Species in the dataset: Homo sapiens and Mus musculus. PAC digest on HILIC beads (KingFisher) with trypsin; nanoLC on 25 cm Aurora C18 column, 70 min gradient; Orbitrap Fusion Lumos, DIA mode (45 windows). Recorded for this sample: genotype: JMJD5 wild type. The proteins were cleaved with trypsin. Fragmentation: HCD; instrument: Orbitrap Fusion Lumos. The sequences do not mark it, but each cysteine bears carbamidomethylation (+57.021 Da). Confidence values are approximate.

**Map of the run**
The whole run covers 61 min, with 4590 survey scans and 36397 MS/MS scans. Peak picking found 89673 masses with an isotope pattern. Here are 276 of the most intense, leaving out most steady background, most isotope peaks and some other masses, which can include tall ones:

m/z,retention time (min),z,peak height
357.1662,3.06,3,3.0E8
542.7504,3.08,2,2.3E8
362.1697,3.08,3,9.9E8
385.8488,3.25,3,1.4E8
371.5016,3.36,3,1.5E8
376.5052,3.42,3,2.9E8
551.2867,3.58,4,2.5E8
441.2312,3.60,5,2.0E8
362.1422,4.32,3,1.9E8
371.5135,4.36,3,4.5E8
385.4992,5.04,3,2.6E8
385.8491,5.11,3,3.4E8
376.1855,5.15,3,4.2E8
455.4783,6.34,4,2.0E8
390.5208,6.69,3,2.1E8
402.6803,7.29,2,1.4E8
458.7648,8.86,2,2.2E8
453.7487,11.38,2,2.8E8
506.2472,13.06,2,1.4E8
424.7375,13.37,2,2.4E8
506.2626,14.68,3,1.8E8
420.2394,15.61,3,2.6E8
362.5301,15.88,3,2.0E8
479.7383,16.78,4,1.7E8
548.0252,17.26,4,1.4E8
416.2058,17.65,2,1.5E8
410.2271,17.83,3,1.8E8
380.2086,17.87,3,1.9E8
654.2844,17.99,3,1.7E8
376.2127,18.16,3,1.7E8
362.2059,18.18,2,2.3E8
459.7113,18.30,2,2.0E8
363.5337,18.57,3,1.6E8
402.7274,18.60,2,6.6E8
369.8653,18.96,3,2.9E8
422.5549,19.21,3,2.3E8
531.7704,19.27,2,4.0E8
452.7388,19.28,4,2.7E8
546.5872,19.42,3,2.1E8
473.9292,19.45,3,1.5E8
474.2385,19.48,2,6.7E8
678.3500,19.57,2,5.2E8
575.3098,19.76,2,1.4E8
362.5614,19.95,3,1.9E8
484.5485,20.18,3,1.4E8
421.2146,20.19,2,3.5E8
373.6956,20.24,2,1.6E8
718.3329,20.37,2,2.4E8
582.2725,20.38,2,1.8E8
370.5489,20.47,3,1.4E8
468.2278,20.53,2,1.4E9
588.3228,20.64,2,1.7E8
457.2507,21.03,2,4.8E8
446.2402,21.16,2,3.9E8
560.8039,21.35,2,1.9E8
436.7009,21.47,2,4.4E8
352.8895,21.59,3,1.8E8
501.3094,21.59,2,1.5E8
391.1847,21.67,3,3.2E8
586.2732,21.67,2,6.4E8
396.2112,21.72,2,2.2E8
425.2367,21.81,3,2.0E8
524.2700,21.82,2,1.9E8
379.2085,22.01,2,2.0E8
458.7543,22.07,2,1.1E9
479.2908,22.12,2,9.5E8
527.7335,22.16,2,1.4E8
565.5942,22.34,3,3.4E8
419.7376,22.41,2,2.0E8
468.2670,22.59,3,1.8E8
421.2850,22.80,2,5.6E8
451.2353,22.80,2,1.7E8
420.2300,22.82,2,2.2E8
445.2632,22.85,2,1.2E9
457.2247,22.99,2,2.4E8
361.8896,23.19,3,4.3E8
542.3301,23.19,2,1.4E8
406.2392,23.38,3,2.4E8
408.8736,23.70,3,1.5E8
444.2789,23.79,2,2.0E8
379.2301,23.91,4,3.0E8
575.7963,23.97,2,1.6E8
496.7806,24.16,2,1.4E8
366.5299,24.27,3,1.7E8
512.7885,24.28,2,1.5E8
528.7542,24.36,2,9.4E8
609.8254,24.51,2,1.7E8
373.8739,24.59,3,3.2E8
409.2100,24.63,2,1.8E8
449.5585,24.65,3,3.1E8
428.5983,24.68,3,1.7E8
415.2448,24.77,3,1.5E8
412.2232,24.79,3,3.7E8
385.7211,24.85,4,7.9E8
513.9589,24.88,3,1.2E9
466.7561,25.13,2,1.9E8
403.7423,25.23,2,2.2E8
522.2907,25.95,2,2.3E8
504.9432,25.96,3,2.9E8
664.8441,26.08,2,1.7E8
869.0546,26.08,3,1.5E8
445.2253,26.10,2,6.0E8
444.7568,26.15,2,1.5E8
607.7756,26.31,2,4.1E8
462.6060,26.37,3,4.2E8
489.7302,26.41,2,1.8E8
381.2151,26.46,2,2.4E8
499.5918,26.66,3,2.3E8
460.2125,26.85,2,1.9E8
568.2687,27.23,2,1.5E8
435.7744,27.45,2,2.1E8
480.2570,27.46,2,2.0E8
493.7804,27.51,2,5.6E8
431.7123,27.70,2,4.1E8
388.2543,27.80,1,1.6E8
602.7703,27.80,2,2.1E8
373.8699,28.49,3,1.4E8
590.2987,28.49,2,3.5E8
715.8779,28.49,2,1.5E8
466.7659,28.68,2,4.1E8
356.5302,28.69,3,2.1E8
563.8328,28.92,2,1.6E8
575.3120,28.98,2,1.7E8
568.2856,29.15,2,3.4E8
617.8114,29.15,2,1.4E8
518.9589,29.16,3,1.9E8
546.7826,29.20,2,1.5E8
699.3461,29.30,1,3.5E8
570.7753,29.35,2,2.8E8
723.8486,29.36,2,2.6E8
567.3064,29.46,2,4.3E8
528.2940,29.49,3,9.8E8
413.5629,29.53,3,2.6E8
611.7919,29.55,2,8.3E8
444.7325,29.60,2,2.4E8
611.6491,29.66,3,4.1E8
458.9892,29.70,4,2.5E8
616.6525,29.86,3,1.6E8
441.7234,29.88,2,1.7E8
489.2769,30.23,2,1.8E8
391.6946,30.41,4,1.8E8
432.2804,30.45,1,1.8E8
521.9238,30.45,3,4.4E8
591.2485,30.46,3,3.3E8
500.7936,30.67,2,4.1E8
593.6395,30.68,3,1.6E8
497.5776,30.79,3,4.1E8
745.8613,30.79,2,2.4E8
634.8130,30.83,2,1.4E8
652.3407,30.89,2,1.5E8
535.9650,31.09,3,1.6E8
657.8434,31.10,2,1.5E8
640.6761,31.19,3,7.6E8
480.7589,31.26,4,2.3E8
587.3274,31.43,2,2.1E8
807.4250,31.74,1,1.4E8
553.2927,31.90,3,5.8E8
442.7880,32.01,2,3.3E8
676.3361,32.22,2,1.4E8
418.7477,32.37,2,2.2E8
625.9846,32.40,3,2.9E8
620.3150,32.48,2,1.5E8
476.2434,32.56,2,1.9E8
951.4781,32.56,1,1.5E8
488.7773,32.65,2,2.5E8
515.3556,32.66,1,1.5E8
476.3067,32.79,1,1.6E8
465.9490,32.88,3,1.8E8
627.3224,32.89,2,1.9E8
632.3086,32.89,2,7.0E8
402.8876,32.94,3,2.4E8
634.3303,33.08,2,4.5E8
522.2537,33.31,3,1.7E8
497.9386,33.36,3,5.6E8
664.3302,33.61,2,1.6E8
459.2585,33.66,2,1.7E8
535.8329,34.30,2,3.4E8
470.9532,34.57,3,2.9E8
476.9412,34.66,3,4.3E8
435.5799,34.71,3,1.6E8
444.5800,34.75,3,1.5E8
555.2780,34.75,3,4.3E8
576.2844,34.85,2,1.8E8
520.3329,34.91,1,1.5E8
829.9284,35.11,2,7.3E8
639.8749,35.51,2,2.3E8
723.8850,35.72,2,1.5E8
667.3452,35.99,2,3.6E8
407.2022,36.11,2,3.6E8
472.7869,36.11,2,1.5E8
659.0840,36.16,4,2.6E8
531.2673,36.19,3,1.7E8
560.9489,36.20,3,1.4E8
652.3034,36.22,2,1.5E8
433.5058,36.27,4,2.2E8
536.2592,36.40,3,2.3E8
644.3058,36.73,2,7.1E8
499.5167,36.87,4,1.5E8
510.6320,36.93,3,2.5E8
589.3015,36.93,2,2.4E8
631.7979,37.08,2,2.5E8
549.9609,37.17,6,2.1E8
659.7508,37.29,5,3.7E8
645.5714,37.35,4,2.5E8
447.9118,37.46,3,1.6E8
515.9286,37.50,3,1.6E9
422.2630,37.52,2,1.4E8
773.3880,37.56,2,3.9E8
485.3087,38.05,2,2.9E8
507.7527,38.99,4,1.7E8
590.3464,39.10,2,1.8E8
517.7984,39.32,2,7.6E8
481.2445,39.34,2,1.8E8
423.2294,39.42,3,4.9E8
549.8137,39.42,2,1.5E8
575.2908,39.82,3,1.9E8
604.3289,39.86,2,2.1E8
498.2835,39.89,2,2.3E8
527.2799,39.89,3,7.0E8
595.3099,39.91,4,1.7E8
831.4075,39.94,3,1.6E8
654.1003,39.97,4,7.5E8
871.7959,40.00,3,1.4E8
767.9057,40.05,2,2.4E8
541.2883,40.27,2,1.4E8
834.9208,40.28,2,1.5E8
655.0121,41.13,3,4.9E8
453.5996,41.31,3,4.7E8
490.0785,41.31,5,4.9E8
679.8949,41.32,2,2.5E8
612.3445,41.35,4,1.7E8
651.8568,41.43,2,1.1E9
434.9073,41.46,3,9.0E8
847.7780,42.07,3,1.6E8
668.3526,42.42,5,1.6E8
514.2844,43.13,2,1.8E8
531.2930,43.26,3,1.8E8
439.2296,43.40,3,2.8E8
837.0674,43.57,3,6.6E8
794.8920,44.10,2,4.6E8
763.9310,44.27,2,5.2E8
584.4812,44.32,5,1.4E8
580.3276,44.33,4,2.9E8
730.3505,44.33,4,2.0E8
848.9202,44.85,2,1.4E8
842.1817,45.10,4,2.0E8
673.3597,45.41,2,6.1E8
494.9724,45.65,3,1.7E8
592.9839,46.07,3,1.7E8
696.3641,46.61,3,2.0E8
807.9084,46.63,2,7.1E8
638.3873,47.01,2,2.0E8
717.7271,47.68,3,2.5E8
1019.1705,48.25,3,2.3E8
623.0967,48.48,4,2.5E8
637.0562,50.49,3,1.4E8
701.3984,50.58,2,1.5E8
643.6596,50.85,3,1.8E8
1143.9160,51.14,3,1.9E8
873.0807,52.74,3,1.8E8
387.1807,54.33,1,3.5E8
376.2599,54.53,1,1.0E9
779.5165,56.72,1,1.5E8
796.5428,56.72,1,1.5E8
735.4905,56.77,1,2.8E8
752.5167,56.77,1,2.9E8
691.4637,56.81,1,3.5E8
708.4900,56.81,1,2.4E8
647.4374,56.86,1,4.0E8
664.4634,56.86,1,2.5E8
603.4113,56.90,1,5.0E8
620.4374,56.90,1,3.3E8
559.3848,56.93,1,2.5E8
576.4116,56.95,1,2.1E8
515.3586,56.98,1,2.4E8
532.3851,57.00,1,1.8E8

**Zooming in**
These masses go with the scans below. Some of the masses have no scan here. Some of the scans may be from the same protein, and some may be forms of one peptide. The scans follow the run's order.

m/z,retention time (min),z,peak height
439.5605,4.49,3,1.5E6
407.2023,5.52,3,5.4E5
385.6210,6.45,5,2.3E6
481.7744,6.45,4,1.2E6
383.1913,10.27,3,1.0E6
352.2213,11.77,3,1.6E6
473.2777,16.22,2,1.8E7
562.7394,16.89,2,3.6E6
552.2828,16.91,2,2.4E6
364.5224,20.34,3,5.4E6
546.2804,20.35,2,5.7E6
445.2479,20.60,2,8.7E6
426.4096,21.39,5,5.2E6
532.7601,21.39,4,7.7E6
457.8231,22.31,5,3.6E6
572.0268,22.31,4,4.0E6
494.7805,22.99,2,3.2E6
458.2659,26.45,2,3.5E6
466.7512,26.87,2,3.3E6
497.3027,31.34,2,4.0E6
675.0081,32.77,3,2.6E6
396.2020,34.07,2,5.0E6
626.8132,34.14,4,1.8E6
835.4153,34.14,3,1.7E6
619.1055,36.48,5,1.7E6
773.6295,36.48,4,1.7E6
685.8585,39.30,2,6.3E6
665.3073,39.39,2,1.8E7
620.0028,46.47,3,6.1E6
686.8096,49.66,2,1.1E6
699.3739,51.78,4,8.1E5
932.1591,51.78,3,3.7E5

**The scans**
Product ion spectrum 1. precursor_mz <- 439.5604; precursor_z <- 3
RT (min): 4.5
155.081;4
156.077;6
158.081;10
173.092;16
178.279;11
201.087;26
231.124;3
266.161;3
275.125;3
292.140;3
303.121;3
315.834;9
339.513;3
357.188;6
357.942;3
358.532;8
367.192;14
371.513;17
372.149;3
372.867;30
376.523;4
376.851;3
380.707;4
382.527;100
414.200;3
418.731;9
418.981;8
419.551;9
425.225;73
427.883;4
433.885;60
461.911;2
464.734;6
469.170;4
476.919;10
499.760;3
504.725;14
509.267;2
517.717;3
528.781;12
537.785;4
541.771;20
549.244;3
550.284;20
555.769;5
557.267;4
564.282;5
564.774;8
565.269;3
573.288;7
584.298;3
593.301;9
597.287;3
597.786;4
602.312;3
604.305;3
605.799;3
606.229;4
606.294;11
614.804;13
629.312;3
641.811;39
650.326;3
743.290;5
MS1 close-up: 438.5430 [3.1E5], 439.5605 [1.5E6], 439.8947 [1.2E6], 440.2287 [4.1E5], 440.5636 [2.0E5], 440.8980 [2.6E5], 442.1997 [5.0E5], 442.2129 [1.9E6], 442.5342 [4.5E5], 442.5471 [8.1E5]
Interpretation: unknown

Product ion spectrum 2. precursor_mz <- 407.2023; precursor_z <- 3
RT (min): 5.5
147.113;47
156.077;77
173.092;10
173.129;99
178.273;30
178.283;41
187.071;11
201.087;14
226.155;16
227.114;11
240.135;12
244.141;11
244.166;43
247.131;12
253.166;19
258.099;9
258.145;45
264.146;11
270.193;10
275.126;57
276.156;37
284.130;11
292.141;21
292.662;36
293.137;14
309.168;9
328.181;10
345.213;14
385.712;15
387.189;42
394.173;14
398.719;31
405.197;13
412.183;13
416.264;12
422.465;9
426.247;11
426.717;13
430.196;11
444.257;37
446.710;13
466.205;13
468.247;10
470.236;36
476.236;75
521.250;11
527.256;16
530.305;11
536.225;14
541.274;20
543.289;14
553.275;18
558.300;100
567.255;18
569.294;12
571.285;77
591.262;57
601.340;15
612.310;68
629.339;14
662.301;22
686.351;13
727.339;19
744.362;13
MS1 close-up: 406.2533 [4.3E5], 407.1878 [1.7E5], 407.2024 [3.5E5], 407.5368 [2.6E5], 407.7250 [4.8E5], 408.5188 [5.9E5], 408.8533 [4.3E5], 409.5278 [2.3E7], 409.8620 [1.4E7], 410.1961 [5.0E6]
Interpretation: LRSSNADAEEK, probability 99%
Protein: Polyglutamine-binding protein 1 (PQBP1, O60828)
Ions assigned: 147.113 -> y1, 276.156 -> y2, 405.197 -> y3, 476.236 -> y4, 591.262 -> y5, 662.301 -> y6, 270.193 -> b2, 444.257 -> b4, 558.300 -> b5, 629.339 -> b6, 744.362 -> b7, 258.145 -> y2-H2O, 387.189 -> y3-H2O, 253.166 -> b2-NH3, 426.247 -> b4-H2O, 541.274 -> b5-NH3, 612.310 -> b6-NH3, 727.339 -> b7-NH3, 416.264 -> a4, 530.305 -> a5, 601.340 -> a6

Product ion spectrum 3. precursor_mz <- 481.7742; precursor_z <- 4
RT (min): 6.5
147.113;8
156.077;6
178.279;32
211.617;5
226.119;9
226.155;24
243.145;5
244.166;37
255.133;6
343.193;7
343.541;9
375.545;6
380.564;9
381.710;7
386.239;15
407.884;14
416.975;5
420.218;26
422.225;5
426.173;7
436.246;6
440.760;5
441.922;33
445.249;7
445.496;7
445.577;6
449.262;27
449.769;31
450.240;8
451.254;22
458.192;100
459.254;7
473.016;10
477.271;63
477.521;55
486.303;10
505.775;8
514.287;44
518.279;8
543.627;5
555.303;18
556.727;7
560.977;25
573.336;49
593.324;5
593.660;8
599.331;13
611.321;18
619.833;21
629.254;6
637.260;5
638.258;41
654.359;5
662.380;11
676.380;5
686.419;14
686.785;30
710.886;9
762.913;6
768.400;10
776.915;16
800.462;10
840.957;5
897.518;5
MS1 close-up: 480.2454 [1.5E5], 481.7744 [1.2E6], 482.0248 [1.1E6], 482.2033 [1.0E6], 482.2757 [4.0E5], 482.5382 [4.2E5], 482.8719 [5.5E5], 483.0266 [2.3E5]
Interpretation: RQHSPRHKPNISNKPK, probability 99%
Protein: Ubiquitin carboxyl-terminal hydrolase 53 (USP53, Q70EK8)
Ions assigned: 147.113 -> y1, 244.166 -> y2, 486.303 -> y4, 573.336 -> y5, 686.419 -> y6, 800.462 -> y7, 897.518 -> y8, 449.262 -> y8 2+, 422.225 -> b3, 211.617 -> b3 2+, 255.133 -> b4 2+, 381.710 -> b6 2+, 450.240 -> b7 2+, 514.287 -> b8 2+, 343.193 -> b8 3+, 375.545 -> b9 3+, 619.833 -> b10 2+, 676.380 -> b11 2+, 451.254 -> b11 3+, 776.915 -> b13 2+, 518.279 -> b13 3+, 840.957 -> b14 2+, 560.977 -> b14 3+, 593.324 -> b15 3+, 226.155 -> y2-H2O, 505.775 -> b8-NH3 2+, 611.321 -> b10-NH3 2+, 710.886 -> b12-H2O 2+, 768.400 -> b13-NH3 2+, 477.271 -> prec-H2O 4+, 477.521 -> prec-NH3 4+, 243.145 -> NK internal, 654.359 -> PNISNK internal, 593.660 -> b15 3+ 13C

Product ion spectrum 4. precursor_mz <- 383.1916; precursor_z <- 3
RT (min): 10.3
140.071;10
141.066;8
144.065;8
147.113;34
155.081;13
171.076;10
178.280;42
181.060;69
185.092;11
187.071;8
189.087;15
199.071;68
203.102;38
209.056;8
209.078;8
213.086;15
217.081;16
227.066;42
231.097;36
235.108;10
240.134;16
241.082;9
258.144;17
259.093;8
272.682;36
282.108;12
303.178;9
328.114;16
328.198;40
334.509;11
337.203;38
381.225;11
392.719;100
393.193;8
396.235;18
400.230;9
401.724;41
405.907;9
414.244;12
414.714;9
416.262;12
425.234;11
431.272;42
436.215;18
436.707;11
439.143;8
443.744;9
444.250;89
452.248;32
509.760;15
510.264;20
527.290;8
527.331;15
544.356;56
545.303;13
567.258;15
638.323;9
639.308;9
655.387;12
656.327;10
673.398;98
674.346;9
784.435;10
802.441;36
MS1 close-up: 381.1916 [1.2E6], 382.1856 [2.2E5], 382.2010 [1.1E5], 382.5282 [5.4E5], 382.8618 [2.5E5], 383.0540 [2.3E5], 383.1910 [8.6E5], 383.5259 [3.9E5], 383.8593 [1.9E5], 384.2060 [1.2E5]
Interpretation: EDTEELRQK, probability 99%
Protein: G patch domain-containing protein 8 (GPATCH8, Q9UKJ3)
Ions assigned: 147.113 -> y1, 431.272 -> y3, 544.356 -> y4, 272.682 -> y4 2+, 673.398 -> y5, 337.203 -> y5 2+, 802.441 -> y6, 401.724 -> y6 2+, 452.248 -> y7 2+, 509.760 -> y8 2+, 258.144 -> y2-NH3, 414.244 -> y3-NH3, 527.331 -> y4-NH3, 655.387 -> y5-H2O, 328.198 -> y5-H2O 2+, 784.435 -> y6-H2O, 392.719 -> y6-H2O 2+, 227.066 -> b2-H2O, 328.114 -> b3-H2O, 217.081 -> a2, 203.102 -> TE-CO internal, 213.086 -> TE-H2O internal, 231.097 -> TE internal, 241.082 -> EE-H2O internal, 259.093 -> EE internal, 527.290 -> ELRQ internal

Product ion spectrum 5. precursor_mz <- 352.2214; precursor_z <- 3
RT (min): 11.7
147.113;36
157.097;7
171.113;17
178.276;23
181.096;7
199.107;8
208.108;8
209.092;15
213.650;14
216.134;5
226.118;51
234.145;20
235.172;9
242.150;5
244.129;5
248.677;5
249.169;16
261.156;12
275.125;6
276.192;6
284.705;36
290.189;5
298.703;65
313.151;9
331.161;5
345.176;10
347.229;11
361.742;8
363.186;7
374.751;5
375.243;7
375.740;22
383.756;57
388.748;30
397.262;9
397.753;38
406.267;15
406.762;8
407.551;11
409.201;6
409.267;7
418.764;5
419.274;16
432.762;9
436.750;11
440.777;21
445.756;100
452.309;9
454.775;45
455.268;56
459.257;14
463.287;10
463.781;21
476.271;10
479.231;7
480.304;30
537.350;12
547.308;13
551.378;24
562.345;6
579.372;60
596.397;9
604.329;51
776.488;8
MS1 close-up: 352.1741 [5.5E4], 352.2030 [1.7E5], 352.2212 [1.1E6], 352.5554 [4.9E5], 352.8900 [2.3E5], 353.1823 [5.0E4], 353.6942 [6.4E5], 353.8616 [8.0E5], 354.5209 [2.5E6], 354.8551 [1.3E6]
Interpretation: RLRAVPTNK, probability 99%
Protein: ADP-ribosylation factor GTPase-activating protein 2 (ARFGAP2, Q8N6H7)
Ions assigned: 147.113 -> y1, 261.156 -> y2, 459.257 -> y4, 213.650 -> b3 2+, 249.169 -> b4 2+, 596.397 -> b5, 298.703 -> b5 2+, 347.229 -> b6 2+, 397.753 -> b7 2+, 454.775 -> b8 2+, 244.129 -> y2-NH3, 345.176 -> y3-NH3, 409.267 -> b3-NH3, 480.304 -> b4-NH3, 579.372 -> b5-NH3, 290.189 -> b5-NH3 2+, 776.488 -> b7-H2O, 388.748 -> b7-H2O 2+, 313.151 -> PTN internal

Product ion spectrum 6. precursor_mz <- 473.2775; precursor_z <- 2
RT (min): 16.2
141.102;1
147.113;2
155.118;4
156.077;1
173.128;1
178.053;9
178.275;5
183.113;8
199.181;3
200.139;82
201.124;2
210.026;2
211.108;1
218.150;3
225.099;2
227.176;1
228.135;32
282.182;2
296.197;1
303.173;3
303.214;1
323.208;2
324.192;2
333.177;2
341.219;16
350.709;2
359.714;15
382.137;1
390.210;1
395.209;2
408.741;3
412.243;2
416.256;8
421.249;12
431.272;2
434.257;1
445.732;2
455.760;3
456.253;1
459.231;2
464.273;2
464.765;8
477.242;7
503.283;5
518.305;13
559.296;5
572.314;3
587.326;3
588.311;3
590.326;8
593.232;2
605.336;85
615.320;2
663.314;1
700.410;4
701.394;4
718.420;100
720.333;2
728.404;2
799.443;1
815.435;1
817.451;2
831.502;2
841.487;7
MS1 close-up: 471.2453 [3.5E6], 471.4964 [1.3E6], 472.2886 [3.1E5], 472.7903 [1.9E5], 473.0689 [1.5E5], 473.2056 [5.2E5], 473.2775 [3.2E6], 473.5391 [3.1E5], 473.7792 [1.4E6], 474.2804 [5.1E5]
Interpretation: NLLSSQRK, probability 99%
Protein: Ubiquitin carboxyl-terminal hydrolase 53 (USP53, Q70EK8)
Ions assigned: 147.113 -> y1, 303.214 -> y2, 431.272 -> y3, 518.305 -> y4, 605.336 -> y5, 303.173 -> y5 2+, 718.420 -> y6, 359.714 -> y6 2+, 831.502 -> y7, 416.256 -> y7 2+, 228.135 -> b2, 341.219 -> b3, 799.443 -> b7, 587.326 -> y5-H2O, 588.311 -> y5-NH3, 700.410 -> y6-H2O, 701.394 -> y6-NH3, 350.709 -> y6-H2O 2+, 211.108 -> b2-NH3, 323.208 -> b3-H2O, 324.192 -> b3-NH3, 200.139 -> a2, 464.273 -> prec-H2O 2+, 464.765 -> prec-NH3 2+, 173.128 -> LS-CO internal, 183.113 -> LS-H2O internal, 199.181 -> LL-CO internal, 201.124 -> LS internal, 227.176 -> LL internal, 459.231 -> SSQR internal

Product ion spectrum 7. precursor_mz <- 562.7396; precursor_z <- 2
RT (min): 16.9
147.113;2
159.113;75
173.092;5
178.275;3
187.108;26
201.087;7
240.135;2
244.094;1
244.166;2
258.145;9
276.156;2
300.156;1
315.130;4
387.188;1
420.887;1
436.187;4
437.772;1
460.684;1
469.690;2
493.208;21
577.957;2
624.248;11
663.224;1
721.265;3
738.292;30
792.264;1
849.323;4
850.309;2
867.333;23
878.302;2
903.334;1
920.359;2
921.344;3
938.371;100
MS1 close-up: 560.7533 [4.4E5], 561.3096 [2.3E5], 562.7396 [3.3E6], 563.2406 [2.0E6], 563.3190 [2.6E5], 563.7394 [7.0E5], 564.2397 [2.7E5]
Interpretation: SVAENMGCEK, probability 99%
Protein: Ubiquitin carboxyl-terminal hydrolase 53 (USP53, Q70EK8)
Ions assigned: 147.113 -> y1, 276.156 -> y2, 436.187 -> y3, 493.208 -> y4, 624.248 -> y5, 738.292 -> y6, 867.333 -> y7, 938.371 -> y8, 469.690 -> y8 2+, 187.108 -> b2, 258.145 -> b3, 387.188 -> b4, 849.323 -> b8, 721.265 -> y6-NH3, 850.309 -> y7-NH3, 920.359 -> y8-H2O, 921.344 -> y8-NH3, 460.684 -> y8-H2O 2+, 240.135 -> b3-H2O, 159.113 -> a2, 173.092 -> AE-CO internal, 201.087 -> AE internal, 244.094 -> EN internal, 300.156 -> VAE internal, 315.130 -> AEN internal

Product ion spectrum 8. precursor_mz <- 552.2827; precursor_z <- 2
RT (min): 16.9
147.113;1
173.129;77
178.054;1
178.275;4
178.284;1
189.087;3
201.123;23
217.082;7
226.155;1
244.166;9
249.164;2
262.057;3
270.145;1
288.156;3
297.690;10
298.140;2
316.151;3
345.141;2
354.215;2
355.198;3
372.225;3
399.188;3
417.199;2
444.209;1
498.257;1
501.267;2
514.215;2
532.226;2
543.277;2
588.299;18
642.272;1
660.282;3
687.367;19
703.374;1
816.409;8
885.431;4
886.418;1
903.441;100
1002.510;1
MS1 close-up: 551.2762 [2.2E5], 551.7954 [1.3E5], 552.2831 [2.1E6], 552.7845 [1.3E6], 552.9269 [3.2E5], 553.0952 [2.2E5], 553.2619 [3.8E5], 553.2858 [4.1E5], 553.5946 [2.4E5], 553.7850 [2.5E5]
Interpretation: TVSEVSEQPK, probability 99%
Protein: G patch domain-containing protein 8 (GPATCH8, Q9UKJ3)
Ions assigned: 147.113 -> y1, 244.166 -> y2, 372.225 -> y3, 501.267 -> y4, 588.299 -> y5, 687.367 -> y6, 816.409 -> y7, 903.441 -> y8, 1002.510 -> y9, 201.123 -> b2, 288.156 -> b3, 417.199 -> b4, 226.155 -> y2-H2O, 354.215 -> y3-H2O, 355.198 -> y3-NH3, 885.431 -> y8-H2O, 886.418 -> y8-NH3, 270.145 -> b3-H2O, 399.188 -> b4-H2O, 498.257 -> b5-H2O, 173.129 -> a2, 543.277 -> prec-H2O 2+, 189.087 -> SE-CO internal, 217.082 -> SE internal, 298.140 -> VSE-H2O internal, 316.151 -> VSE internal, 345.141 -> SEQ internal, 444.209 -> VSEQ internal

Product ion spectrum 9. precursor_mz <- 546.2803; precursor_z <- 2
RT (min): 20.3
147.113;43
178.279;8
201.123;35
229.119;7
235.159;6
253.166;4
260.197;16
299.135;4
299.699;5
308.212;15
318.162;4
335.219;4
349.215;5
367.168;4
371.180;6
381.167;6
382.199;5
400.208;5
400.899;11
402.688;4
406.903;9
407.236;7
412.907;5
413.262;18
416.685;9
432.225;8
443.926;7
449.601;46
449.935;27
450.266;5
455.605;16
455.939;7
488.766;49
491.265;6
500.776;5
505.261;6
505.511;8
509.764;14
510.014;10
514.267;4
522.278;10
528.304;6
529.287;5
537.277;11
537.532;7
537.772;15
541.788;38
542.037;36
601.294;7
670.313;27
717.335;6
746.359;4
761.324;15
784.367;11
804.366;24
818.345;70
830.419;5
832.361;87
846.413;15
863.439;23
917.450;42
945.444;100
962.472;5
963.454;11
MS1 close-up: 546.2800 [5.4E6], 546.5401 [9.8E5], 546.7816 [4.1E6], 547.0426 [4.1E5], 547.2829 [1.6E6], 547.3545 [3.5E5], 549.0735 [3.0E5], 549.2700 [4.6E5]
Interpretation: DISRECALK, probability 99%
Protein: Ubiquitin carboxyl-terminal hydrolase 53 (USP53, Q70EK8)
Ions assigned: 147.113 -> y1, 260.197 -> y2, 491.265 -> y4, 863.439 -> y7, 432.225 -> y7 2+, 488.766 -> y8 2+, 229.119 -> b2, 601.294 -> b5, 761.324 -> b6, 381.167 -> b6 2+, 832.361 -> b7, 416.685 -> b7 2+, 945.444 -> b8, 846.413 -> y7-NH3, 201.123 -> a2, 804.366 -> a7, 917.450 -> a8, 537.277 -> prec-H2O 2+, 537.772 -> prec-NH3 2+

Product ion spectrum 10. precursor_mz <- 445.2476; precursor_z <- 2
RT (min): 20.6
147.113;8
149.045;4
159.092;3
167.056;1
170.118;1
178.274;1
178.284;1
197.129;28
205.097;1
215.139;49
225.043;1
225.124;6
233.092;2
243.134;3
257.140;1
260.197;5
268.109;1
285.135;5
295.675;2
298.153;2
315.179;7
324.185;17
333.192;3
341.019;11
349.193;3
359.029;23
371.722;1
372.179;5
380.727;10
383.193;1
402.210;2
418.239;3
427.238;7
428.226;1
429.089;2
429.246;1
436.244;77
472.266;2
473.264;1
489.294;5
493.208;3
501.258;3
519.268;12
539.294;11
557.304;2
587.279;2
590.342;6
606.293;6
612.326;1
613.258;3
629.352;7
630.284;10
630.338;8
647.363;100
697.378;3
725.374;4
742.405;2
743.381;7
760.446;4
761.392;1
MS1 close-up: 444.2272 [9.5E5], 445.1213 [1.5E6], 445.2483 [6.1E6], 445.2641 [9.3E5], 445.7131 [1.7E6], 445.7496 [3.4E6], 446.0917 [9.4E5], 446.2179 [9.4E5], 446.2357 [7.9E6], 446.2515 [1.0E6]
Interpretation: EIGTRWK, probability 99%
Protein: Ubiquitin carboxyl-terminal hydrolase 53 (USP53, Q70EK8)
Ions assigned: 147.113 -> y1, 333.192 -> y2, 489.294 -> y3, 590.342 -> y4, 295.675 -> y4 2+, 647.363 -> y5, 324.185 -> y5 2+, 760.446 -> y6, 380.727 -> y6 2+, 243.134 -> b2, 557.304 -> b5, 743.381 -> b6, 472.266 -> y3-NH3, 629.352 -> y5-H2O, 630.338 -> y5-NH3, 315.179 -> y5-H2O 2+, 371.722 -> y6-H2O 2+, 225.124 -> b2-H2O, 383.193 -> b4-H2O, 539.294 -> b5-H2O, 725.374 -> b6-H2O, 215.139 -> a2, 436.244 -> prec-H2O 2+, 501.258 -> GTRW internal, 159.092 -> imm(W)

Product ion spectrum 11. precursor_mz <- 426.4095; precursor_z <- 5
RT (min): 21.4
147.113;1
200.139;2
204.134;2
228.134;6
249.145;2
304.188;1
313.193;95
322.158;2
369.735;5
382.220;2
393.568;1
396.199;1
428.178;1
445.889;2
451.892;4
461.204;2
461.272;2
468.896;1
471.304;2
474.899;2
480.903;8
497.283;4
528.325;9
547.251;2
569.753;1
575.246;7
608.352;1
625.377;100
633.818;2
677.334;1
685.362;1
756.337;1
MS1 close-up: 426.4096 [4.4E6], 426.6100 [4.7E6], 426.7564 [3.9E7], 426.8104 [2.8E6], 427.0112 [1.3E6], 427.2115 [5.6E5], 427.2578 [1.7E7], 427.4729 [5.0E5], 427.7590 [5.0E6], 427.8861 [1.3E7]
Interpretation: FPTDNISSSNRSHSHTGVGK, probability 90%
Protein: Ubiquitin carboxyl-terminal hydrolase 53 (USP53, Q70EK8)
Ions assigned: 147.113 -> y1, 204.134 -> y2, 461.272 -> y5, 685.362 -> y7, 633.818 -> y12 2+, 677.334 -> y13 2+, 451.892 -> y13 3+, 480.903 -> y14 3+, 461.204 -> b4, 575.246 -> b5, 547.251 -> a5

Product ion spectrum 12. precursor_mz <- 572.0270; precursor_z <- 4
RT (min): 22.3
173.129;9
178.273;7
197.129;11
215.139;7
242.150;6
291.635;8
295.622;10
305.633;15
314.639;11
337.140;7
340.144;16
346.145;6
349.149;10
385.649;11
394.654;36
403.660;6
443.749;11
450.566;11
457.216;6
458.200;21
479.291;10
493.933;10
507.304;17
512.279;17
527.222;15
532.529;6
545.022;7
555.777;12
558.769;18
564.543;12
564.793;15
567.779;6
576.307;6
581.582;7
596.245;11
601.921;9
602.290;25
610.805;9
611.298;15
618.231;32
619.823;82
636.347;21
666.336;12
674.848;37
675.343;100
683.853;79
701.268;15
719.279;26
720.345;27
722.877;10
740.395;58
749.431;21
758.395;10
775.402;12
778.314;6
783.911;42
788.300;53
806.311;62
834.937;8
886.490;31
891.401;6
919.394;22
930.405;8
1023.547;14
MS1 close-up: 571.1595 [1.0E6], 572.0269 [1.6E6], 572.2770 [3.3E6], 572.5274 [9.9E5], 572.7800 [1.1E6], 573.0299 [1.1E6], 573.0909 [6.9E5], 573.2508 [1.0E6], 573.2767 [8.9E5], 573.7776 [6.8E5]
Interpretation: ERGDCTSLQSQHHLEGFRK, probability 99%
Protein: Ubiquitin carboxyl-terminal hydrolase 53 (USP53, Q70EK8)
Ions assigned: 507.304 -> y4, 636.347 -> y5, 749.431 -> y6, 886.490 -> y7, 443.749 -> y7 2+, 1023.547 -> y8, 512.279 -> y8 2+, 576.307 -> y9 2+, 619.823 -> y10 2+, 683.853 -> y11 2+, 740.395 -> y12 2+, 493.933 -> y12 3+, 783.911 -> y13 2+, 458.200 -> b4, 618.231 -> b5, 719.279 -> b6, 806.311 -> b7, 403.660 -> b7 2+, 919.394 -> b8, 674.848 -> y11-H2O 2+, 675.343 -> y11-NH3 2+, 775.402 -> y13-NH3 2+, 701.268 -> b6-H2O, 788.300 -> b7-H2O, 394.654 -> b7-H2O 2+, 778.314 -> a7, 891.401 -> a8, 242.150 -> LQ internal

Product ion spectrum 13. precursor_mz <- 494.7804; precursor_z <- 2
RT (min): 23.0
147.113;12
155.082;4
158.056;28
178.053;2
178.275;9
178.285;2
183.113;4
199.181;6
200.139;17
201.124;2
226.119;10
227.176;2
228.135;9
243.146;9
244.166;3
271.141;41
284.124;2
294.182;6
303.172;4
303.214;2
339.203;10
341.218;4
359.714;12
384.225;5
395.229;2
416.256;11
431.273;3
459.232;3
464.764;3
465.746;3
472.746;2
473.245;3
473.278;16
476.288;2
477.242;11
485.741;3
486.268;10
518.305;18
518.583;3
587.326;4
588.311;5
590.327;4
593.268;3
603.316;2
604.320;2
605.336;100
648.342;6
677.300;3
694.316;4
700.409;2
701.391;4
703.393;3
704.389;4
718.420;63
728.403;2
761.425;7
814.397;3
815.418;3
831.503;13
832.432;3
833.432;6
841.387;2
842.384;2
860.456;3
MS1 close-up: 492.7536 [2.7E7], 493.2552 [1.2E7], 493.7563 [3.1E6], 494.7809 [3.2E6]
Against scan 6, the neutral mass is about 43.01 Da heavier. Recurring here: that scan's y3, y4, y5, y5 2+, y6, y6 2+, y7 and y7 2+. Shifted by that mass: that scan's b2 to 271.141, b3 to 384.225.
Interpretation: (+43.01)-NLLSSQRK, probability 90%
Protein: Ubiquitin carboxyl-terminal hydrolase 53 (USP53, Q70EK8)
Ions assigned: 147.113 -> y1, 303.214 -> y2, 431.273 -> y3, 518.305 -> y4, 605.336 -> y5, 303.172 -> y5 2+, 718.420 -> y6, 359.714 -> y6 2+, 831.503 -> y7, 416.256 -> y7 2+, 158.056 -> b1, 271.141 -> b2, 384.225 -> b3, 587.326 -> y5-H2O, 588.311 -> y5-NH3, 700.409 -> y6-H2O, 701.391 -> y6-NH3, 243.146 -> a2, 486.268 -> prec-NH3 2+, 183.113 -> LS-H2O internal, 199.181 -> LL-CO internal, 201.124 -> LS internal, 227.176 -> LL internal, 459.232 -> SSQR internal

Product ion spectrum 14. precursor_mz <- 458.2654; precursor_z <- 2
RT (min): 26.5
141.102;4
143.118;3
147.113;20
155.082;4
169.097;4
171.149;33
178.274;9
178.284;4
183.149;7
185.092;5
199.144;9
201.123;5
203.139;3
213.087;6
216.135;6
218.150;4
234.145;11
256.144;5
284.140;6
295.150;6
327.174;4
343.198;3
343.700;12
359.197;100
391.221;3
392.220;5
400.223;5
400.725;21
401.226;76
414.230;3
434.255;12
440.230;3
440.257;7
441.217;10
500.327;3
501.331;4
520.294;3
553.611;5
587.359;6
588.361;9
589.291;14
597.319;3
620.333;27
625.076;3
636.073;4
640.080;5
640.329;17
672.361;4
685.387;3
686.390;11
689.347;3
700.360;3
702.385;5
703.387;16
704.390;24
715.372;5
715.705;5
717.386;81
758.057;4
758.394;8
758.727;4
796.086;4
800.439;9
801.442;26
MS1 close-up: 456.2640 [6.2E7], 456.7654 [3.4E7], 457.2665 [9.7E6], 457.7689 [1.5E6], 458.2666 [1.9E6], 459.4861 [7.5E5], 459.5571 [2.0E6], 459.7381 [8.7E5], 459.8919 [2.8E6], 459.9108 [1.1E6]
Interpretation: VVPWMRK, probability 90%
Protein: RNA polymerase II-associated factor 1 homolog (PAF1, Q8N7H5)
Ions assigned: 147.113 -> y1, 434.255 -> y3, 620.333 -> y4, 717.386 -> y5, 359.197 -> y5 2+, 199.144 -> b2, 700.360 -> y5-NH3, 171.149 -> a2

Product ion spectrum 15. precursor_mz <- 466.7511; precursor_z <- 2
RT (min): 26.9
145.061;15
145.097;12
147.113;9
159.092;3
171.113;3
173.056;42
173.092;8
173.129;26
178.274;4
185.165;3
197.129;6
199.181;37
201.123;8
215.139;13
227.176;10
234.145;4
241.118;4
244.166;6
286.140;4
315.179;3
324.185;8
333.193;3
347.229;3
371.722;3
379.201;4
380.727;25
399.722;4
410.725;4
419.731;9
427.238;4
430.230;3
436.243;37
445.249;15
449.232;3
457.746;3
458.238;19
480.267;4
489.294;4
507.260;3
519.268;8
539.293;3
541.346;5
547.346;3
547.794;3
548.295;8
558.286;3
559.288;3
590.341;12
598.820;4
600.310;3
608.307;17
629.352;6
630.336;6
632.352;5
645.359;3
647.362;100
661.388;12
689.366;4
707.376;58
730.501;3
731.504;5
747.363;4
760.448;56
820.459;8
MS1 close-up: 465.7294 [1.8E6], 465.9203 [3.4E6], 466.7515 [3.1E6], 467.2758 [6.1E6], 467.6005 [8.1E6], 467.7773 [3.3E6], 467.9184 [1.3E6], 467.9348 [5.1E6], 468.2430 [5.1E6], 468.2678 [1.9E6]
Against scan 10, the neutral mass is about 43.01 Da heavier. Recurring here: scan 10's y1, y2, y3, y4, y5, y5 2+, y6 and y6 2+. Moved by the same mass: that scan's b2 to 286.140, b5 to 600.310.
Interpretation: (+43.01)-EIGTRWK, probability 85%; alternatively something else, probability 15%
Protein: Ubiquitin carboxyl-terminal hydrolase 53 (USP53, Q70EK8)
Ions assigned: 147.113 -> y1, 333.193 -> y2, 489.294 -> y3, 590.341 -> y4, 647.362 -> y5, 324.185 -> y5 2+, 760.448 -> y6, 380.727 -> y6 2+, 173.056 -> b1, 286.140 -> b2, 600.310 -> b5, 629.352 -> y5-H2O, 630.336 -> y5-NH3, 315.179 -> y5-H2O 2+, 371.722 -> y6-H2O 2+, 145.061 -> a1, 457.746 -> prec-H2O 2+, 458.238 -> prec-NH3 2+, 171.113 -> IG internal, 159.092 -> imm(W)

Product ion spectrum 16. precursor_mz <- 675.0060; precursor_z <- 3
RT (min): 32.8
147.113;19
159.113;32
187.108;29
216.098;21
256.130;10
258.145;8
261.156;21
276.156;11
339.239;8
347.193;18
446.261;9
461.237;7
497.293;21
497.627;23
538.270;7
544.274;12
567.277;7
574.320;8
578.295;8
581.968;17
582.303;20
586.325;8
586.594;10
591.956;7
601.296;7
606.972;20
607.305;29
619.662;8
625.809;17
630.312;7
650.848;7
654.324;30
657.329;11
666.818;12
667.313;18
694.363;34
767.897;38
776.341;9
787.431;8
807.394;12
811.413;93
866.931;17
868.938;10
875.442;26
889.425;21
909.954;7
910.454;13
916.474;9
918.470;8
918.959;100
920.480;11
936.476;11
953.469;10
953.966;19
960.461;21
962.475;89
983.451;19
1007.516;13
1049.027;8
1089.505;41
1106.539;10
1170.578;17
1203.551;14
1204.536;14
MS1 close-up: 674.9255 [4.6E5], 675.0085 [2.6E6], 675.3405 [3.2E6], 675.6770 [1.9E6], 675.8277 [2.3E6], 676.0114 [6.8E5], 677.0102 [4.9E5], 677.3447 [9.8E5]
Interpretation: VSSQSFSEIERQAQVAEK, probability 99%
Protein: ADP-ribosylation factor GTPase-activating protein 2 (ARFGAP2, Q8N6H7)
Ions assigned: 147.113 -> y1, 276.156 -> y2, 347.193 -> y3, 446.261 -> y4, 574.320 -> y5, 586.325 -> y10 2+, 650.848 -> y11 2+, 694.363 -> y12 2+, 767.897 -> y13 2+, 811.413 -> y14 2+, 875.442 -> y15 2+, 918.959 -> y16 2+, 962.475 -> y17 2+, 187.108 -> b2, 625.809 -> b11 2+, 258.145 -> y2-H2O, 866.931 -> y15-NH3 2+, 909.954 -> y16-H2O 2+, 910.454 -> y16-NH3 2+, 953.469 -> y17-H2O 2+, 953.966 -> y17-NH3 2+, 256.130 -> b3-H2O, 159.113 -> a2, 216.098 -> SQ internal

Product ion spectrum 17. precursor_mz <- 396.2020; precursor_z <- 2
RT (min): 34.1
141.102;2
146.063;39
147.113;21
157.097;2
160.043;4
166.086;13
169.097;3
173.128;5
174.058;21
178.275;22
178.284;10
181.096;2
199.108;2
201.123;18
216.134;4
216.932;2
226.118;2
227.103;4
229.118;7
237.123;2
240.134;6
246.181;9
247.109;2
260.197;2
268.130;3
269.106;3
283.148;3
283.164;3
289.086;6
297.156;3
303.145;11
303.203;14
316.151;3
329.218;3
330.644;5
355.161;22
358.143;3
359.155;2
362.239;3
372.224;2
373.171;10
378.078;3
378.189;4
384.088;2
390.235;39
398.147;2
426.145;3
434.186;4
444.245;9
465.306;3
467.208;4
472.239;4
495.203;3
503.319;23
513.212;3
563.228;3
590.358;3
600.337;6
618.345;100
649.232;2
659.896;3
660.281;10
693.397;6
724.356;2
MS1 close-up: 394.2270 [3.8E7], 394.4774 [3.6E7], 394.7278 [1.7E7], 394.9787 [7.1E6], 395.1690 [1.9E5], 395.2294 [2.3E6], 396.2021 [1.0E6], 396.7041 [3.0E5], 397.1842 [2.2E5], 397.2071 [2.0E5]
Interpretation: (+42.01)-MDISGVK, probability 75%; alternatively (+42.01)-MDLSGVK, probability 25%
Protein: Ubiquitin carboxyl-terminal hydrolase 53 (USP53, Q70EK8) (or a close relative)
Ions assigned, assuming the first: 147.113 -> y1, 246.181 -> y2, 303.203 -> y3, 390.235 -> y4, 503.319 -> y5, 618.345 -> y6, 174.058 -> b1, 289.086 -> b2, 372.224 -> y4-H2O, 600.337 -> y6-H2O, 146.063 -> a1, 157.097 -> GV internal, 173.128 -> IS-CO internal, 201.123 -> IS internal, 229.118 -> DI internal, 316.151 -> DIS internal, 373.171 -> DISG internal

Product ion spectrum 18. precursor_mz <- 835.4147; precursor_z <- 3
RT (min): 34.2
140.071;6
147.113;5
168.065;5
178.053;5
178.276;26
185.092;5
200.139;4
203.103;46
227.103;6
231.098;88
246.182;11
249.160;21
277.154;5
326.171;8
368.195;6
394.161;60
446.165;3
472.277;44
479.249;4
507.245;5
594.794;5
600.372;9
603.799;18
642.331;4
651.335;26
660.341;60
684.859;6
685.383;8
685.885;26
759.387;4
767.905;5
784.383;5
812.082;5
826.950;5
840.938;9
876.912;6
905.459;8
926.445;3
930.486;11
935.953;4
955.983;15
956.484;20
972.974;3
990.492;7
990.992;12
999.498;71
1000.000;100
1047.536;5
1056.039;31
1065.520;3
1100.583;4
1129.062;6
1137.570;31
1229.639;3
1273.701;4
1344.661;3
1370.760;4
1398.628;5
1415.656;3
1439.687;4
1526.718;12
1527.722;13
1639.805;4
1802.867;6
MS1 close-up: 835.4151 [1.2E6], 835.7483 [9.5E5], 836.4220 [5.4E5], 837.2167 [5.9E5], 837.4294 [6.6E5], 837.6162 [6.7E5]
Interpretation: TEYISTEFNRYGISNEKPEVK, probability 99%
Protein: RNA polymerase II-associated factor 1 homolog (PAF1, Q8N7H5)
Ions assigned: 147.113 -> y1, 246.182 -> y2, 472.277 -> y4, 600.372 -> y5, 930.486 -> y8, 840.938 -> y14 2+, 905.459 -> y15 2+, 955.983 -> y16 2+, 999.498 -> y17 2+, 1056.039 -> y18 2+, 1137.570 -> y19 2+, 231.098 -> b2, 394.161 -> b3, 507.245 -> b4, 1065.520 -> b18 2+, 990.492 -> y17-H2O 2+, 990.992 -> y17-NH3 2+, 1047.536 -> y18-NH3 2+, 1129.062 -> y19-NH3 2+, 203.103 -> a2, 479.249 -> a4, 227.103 -> PE internal, 249.160 -> YI-CO internal, 277.154 -> YI internal, 326.171 -> PEV internal, 956.484 -> y16 2+ 13C, 1000.000 -> y17 2+ 13C

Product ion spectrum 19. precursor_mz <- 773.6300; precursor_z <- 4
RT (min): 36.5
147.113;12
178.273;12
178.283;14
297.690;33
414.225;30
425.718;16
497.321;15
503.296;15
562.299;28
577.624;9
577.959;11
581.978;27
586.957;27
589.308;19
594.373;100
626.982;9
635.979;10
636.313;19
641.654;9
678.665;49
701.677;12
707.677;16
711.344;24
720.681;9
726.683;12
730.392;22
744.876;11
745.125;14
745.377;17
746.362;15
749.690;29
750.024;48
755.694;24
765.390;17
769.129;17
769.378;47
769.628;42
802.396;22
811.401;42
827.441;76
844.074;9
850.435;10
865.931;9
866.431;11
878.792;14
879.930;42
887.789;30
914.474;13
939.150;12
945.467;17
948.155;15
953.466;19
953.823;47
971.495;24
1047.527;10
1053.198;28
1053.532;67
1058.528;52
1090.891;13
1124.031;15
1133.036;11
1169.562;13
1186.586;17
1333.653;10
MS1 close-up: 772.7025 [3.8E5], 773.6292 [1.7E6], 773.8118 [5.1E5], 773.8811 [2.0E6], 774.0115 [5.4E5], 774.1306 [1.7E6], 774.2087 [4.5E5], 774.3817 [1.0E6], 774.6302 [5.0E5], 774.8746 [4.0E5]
Interpretation: DLGRHRDLVDEDLSHFQSGSPPAPNGFK, probability 90%
Protein: Ubiquitin carboxyl-terminal hydrolase 53 (USP53, Q70EK8)
Ions assigned: 147.113 -> y1, 562.299 -> y5, 730.392 -> y7, 827.441 -> y8, 414.225 -> y8 2+, 914.474 -> y9, 971.495 -> y10, 1058.528 -> y11, 1186.586 -> y12, 1333.653 -> y13, 744.876 -> y27 4+, 850.435 -> b7, 425.718 -> b7 2+, 589.308 -> b10 2+, 711.344 -> b12 2+, 811.401 -> b14 2+, 879.930 -> b15 2+, 586.957 -> b15 3+, 953.466 -> b16 2+, 635.979 -> b16 3+, 678.665 -> b17 3+, 707.677 -> b18 3+, 726.683 -> b19 3+, 1133.036 -> b20 2+, 755.694 -> b20 3+, 844.074 -> b23 3+, 1169.562 -> y12-NH3, 802.396 -> b14-H2O 2+, 1124.031 -> b20-H2O 2+, 769.129 -> prec-H2O 4+, 769.378 -> prec-NH3 4+, 636.313 -> b16 3+ 13C, 745.125 -> y27 4+ 13C, 745.377 -> y27 4+ 13C2, 769.628 -> prec-NH3 4+ 13C

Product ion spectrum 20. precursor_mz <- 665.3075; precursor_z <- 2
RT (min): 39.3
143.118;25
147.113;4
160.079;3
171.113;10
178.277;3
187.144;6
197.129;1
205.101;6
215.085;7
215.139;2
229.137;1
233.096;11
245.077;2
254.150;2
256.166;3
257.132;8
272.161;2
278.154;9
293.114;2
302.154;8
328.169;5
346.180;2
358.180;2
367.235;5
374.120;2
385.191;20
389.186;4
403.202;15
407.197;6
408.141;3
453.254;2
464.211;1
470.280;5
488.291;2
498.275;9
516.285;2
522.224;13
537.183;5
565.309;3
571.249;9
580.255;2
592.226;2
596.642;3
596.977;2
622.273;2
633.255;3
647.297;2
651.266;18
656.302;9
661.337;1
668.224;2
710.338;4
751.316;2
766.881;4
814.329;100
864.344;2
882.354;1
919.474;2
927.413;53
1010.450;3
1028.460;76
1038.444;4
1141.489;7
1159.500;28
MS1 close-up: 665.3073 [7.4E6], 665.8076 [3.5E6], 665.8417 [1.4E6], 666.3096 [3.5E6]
Interpretation: GLMTIYEDEMK, probability 99%
Protein: Ubiquitin carboxyl-terminal hydrolase 53 (USP53, Q70EK8)
Ions assigned: 147.113 -> y1, 278.154 -> y2, 407.197 -> y3, 522.224 -> y4, 651.266 -> y5, 814.329 -> y6, 927.413 -> y7, 464.211 -> y7 2+, 1028.460 -> y8, 1159.500 -> y9, 580.255 -> y9 2+, 171.113 -> b2, 302.154 -> b3, 403.202 -> b4, 516.285 -> b5, 389.186 -> y3-H2O, 633.255 -> y5-H2O, 1010.450 -> y8-H2O, 1141.489 -> y9-H2O, 571.249 -> y9-H2O 2+, 385.191 -> b4-H2O, 498.275 -> b5-H2O, 661.337 -> b6-H2O, 143.118 -> a2, 488.291 -> a5, 656.302 -> prec-H2O 2+, 187.144 -> TI-CO internal, 197.129 -> TI-H2O internal, 205.101 -> MT-CO internal, 215.085 -> MT-H2O internal, 215.139 -> TI internal, 233.096 -> MT internal, 245.077 -> ED internal, 293.114 -> YE internal, 328.169 -> LMT-H2O internal, 346.180 -> LMT internal, 374.120 -> EDE internal, 408.141 -> YED internal, 537.183 -> YEDE internal

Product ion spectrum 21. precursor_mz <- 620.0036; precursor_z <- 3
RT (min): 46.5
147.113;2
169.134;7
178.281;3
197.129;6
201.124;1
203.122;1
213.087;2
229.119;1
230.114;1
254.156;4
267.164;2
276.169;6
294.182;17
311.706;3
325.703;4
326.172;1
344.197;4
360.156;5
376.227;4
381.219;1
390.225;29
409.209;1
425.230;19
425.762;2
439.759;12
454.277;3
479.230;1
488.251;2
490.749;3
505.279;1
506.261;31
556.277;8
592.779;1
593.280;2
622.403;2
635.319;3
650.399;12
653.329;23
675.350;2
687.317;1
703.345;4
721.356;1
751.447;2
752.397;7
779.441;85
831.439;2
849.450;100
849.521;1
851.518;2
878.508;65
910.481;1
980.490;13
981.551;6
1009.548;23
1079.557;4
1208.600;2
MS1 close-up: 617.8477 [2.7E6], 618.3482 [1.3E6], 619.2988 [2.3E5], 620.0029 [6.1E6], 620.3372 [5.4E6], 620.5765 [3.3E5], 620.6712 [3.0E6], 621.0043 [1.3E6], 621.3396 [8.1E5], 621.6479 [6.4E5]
Interpretation: PRVTPVEVMPVFPDFK, probability 99%
Protein: RNA polymerase II-associated factor 1 homolog (PAF1, Q8N7H5)
Ions assigned: 147.113 -> y1, 294.182 -> y2, 409.209 -> y3, 506.261 -> y4, 653.329 -> y5, 752.397 -> y6, 849.450 -> y7, 425.230 -> y7 2+, 980.490 -> y8, 490.749 -> y8 2+, 1079.557 -> y9, 1208.600 -> y10, 454.277 -> b4, 276.169 -> b5 2+, 650.399 -> b6, 325.703 -> b6 2+, 779.441 -> b7, 390.225 -> b7 2+, 878.508 -> b8, 439.759 -> b8 2+, 1009.548 -> b9, 505.279 -> b9 2+, 488.251 -> y4-H2O, 635.319 -> y5-H2O, 831.439 -> y7-H2O, 267.164 -> b5-H2O 2+, 381.219 -> b7-H2O 2+, 622.403 -> a6, 751.447 -> a7, 981.551 -> a9, 169.134 -> PV-CO internal, 197.129 -> PV internal, 201.124 -> VT internal, 213.087 -> PD internal, 229.119 -> VE internal, 326.172 -> PVE internal, 344.197 -> PVF internal, 360.156 -> FPD internal, 556.277 -> PVEVM internal, 703.345 -> PVFPDF internal

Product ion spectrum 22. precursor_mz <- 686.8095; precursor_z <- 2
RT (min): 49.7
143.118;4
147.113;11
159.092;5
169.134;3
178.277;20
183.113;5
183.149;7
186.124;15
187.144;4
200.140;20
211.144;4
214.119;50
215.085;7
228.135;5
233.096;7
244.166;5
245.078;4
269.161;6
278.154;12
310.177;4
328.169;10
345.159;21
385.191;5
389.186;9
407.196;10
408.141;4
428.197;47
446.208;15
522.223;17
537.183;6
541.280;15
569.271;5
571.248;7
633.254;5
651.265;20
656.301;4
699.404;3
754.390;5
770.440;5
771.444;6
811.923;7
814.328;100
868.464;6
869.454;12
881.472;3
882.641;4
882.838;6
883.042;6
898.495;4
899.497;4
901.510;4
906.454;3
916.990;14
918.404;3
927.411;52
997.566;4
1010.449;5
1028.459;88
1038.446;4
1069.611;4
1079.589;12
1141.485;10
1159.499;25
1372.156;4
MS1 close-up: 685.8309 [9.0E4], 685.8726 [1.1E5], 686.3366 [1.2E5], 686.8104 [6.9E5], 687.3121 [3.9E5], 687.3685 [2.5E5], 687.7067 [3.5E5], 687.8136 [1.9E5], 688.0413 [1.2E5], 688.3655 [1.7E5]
Relative to scan 20, this peptide measures about 43.00 Da heavier. Recurring here: that scan's y2, y3, y4, y5, y6, y7, y8 and y9. Moved by the same mass: that scan's b2 to 214.119, b3 to 345.159, b4 to 446.208.
Interpretation: (+43.01)-GLMTIYEDEMK, probability 90%
Protein: Ubiquitin carboxyl-terminal hydrolase 53 (USP53, Q70EK8)
Ions assigned: 147.113 -> y1, 278.154 -> y2, 407.196 -> y3, 522.223 -> y4, 651.265 -> y5, 814.328 -> y6, 927.411 -> y7, 1028.459 -> y8, 1159.499 -> y9, 214.119 -> b2, 345.159 -> b3, 446.208 -> b4, 389.186 -> y3-H2O, 633.254 -> y5-H2O, 1010.449 -> y8-H2O, 1141.485 -> y9-H2O, 571.248 -> y9-H2O 2+, 428.197 -> b4-H2O, 541.280 -> b5-H2O, 186.124 -> a2, 215.085 -> MT-H2O internal, 233.096 -> MT internal, 245.078 -> ED internal, 408.141 -> YED internal, 537.183 -> YEDE internal

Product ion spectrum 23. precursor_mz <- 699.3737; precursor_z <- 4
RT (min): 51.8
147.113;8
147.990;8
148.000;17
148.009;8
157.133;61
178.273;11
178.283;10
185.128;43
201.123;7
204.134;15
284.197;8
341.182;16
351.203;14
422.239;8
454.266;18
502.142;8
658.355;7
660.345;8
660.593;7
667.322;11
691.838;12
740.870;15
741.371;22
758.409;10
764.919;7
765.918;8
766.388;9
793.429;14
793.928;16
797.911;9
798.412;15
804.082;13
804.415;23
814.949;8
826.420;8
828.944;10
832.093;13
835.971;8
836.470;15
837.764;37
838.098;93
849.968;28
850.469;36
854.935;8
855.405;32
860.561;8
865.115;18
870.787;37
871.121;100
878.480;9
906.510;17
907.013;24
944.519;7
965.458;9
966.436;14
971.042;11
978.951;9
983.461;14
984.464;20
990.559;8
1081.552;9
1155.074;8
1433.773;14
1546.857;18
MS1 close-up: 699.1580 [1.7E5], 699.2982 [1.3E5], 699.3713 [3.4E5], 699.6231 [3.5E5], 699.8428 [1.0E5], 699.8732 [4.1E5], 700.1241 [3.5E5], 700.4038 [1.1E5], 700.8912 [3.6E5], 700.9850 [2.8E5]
Interpretation: ALVTLSSGDMRRALNILQSTNMAFGK, probability 99%
Protein: Replication factor C subunit 5 (RFC5, P40937)
Ions assigned: 147.113 -> y1, 204.134 -> y2, 351.203 -> y3, 422.239 -> y4, 667.322 -> y6, 855.405 -> y8, 983.461 -> y9, 766.388 -> y21 3+, 804.082 -> y22 3+, 837.764 -> y23 3+, 870.787 -> y24 3+, 185.128 -> b2, 284.197 -> b3, 793.429 -> b15 2+, 849.968 -> b16 2+, 906.510 -> b17 2+, 965.458 -> y9-H2O, 966.436 -> y9-NH3, 157.133 -> a2, 793.928 -> b15 2+ 13C, 804.415 -> y22 3+ 13C, 838.098 -> y23 3+ 13C, 850.469 -> b16 2+ 13C, 871.121 -> y24 3+ 13C, 907.013 -> b17 2+ 13C

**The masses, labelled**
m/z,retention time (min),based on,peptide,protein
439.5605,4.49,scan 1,no label,-
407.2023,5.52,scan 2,LRSSNADAEEK,PQBP1
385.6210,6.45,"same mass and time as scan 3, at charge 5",RQHSPRHKPNISNKPK,USP53
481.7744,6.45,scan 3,RQHSPRHKPNISNKPK,USP53
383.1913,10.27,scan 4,EDTEELRQK,GPATCH8
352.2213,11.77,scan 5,RLRAVPTNK,ARFGAP2
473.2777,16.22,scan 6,NLLSSQRK,USP53
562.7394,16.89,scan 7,SVAENMGCEK,USP53
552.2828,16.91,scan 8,TVSEVSEQPK,GPATCH8
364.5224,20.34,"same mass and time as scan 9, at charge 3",DISRECALK,USP53
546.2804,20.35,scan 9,DISRECALK,USP53
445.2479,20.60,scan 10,EIGTRWK,USP53
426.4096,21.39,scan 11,FPTDNISSSNRSHSHTGVGK,USP53
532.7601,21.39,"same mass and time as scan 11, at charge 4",FPTDNISSSNRSHSHTGVGK,USP53
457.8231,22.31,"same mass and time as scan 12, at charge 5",ERGDCTSLQSQHHLEGFRK,USP53
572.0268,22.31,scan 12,ERGDCTSLQSQHHLEGFRK,USP53
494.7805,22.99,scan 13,(+43.01)-NLLSSQRK,USP53
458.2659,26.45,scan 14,VVPWMRK,PAF1
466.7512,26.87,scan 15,(+43.01)-EIGTRWK,USP53
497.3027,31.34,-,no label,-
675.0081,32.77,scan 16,VSSQSFSEIERQAQVAEK,ARFGAP2
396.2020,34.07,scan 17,(+42.01)-MDISGVK (I or L uncertain),USP53 (or a close relative)
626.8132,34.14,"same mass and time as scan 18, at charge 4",TEYISTEFNRYGISNEKPEVK,PAF1
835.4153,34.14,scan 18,TEYISTEFNRYGISNEKPEVK,PAF1
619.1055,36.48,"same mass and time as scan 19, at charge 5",DLGRHRDLVDEDLSHFQSGSPPAPNGFK,USP53
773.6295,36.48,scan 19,DLGRHRDLVDEDLSHFQSGSPPAPNGFK,USP53
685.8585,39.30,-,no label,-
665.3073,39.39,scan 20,GLMTIYEDEMK,USP53
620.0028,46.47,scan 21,PRVTPVEVMPVFPDFK,PAF1
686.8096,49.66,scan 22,(+43.01)-GLMTIYEDEMK,USP53
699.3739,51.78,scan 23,ALVTLSSGDMRRALNILQSTNMAFGK,RFC5
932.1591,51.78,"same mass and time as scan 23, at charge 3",ALVTLSSGDMRRALNILQSTNMAFGK,RFC5

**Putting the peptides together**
- Scans 3, 6, 7, 9, 10, 11, 12, 13, 15, 17, 19, 20 and 22: 10 peptides of Ubiquitin carboxyl-terminal hydrolase 53 (USP53, Q70EK8). These scans cover residues 324-330, 373-382, 408-427, 443-451, 457-464, 473-500, 603-618, 637-647, 713-719 and 736-754 of its 1073 residues. 1 of the peptides could also come from a close relative.
- Scans 4 and 8: 2 peptides of G patch domain-containing protein 8 (GPATCH8, Q9UKJ3). These scans cover residues 106-114 and 457-466 of its 1502 residues.
- Scans 5 and 16: 2 peptides of ADP-ribosylation factor GTPase-activating protein 2 (ARFGAP2, Q8N6H7). These scans cover residues 16-24 and 236-253 of its 521 residues.
- Scans 14, 18 and 21: 3 peptides of RNA polymerase II-associated factor 1 homolog (PAF1, Q8N7H5). These scans cover residues 127-154 and 197-212 of its 531 residues.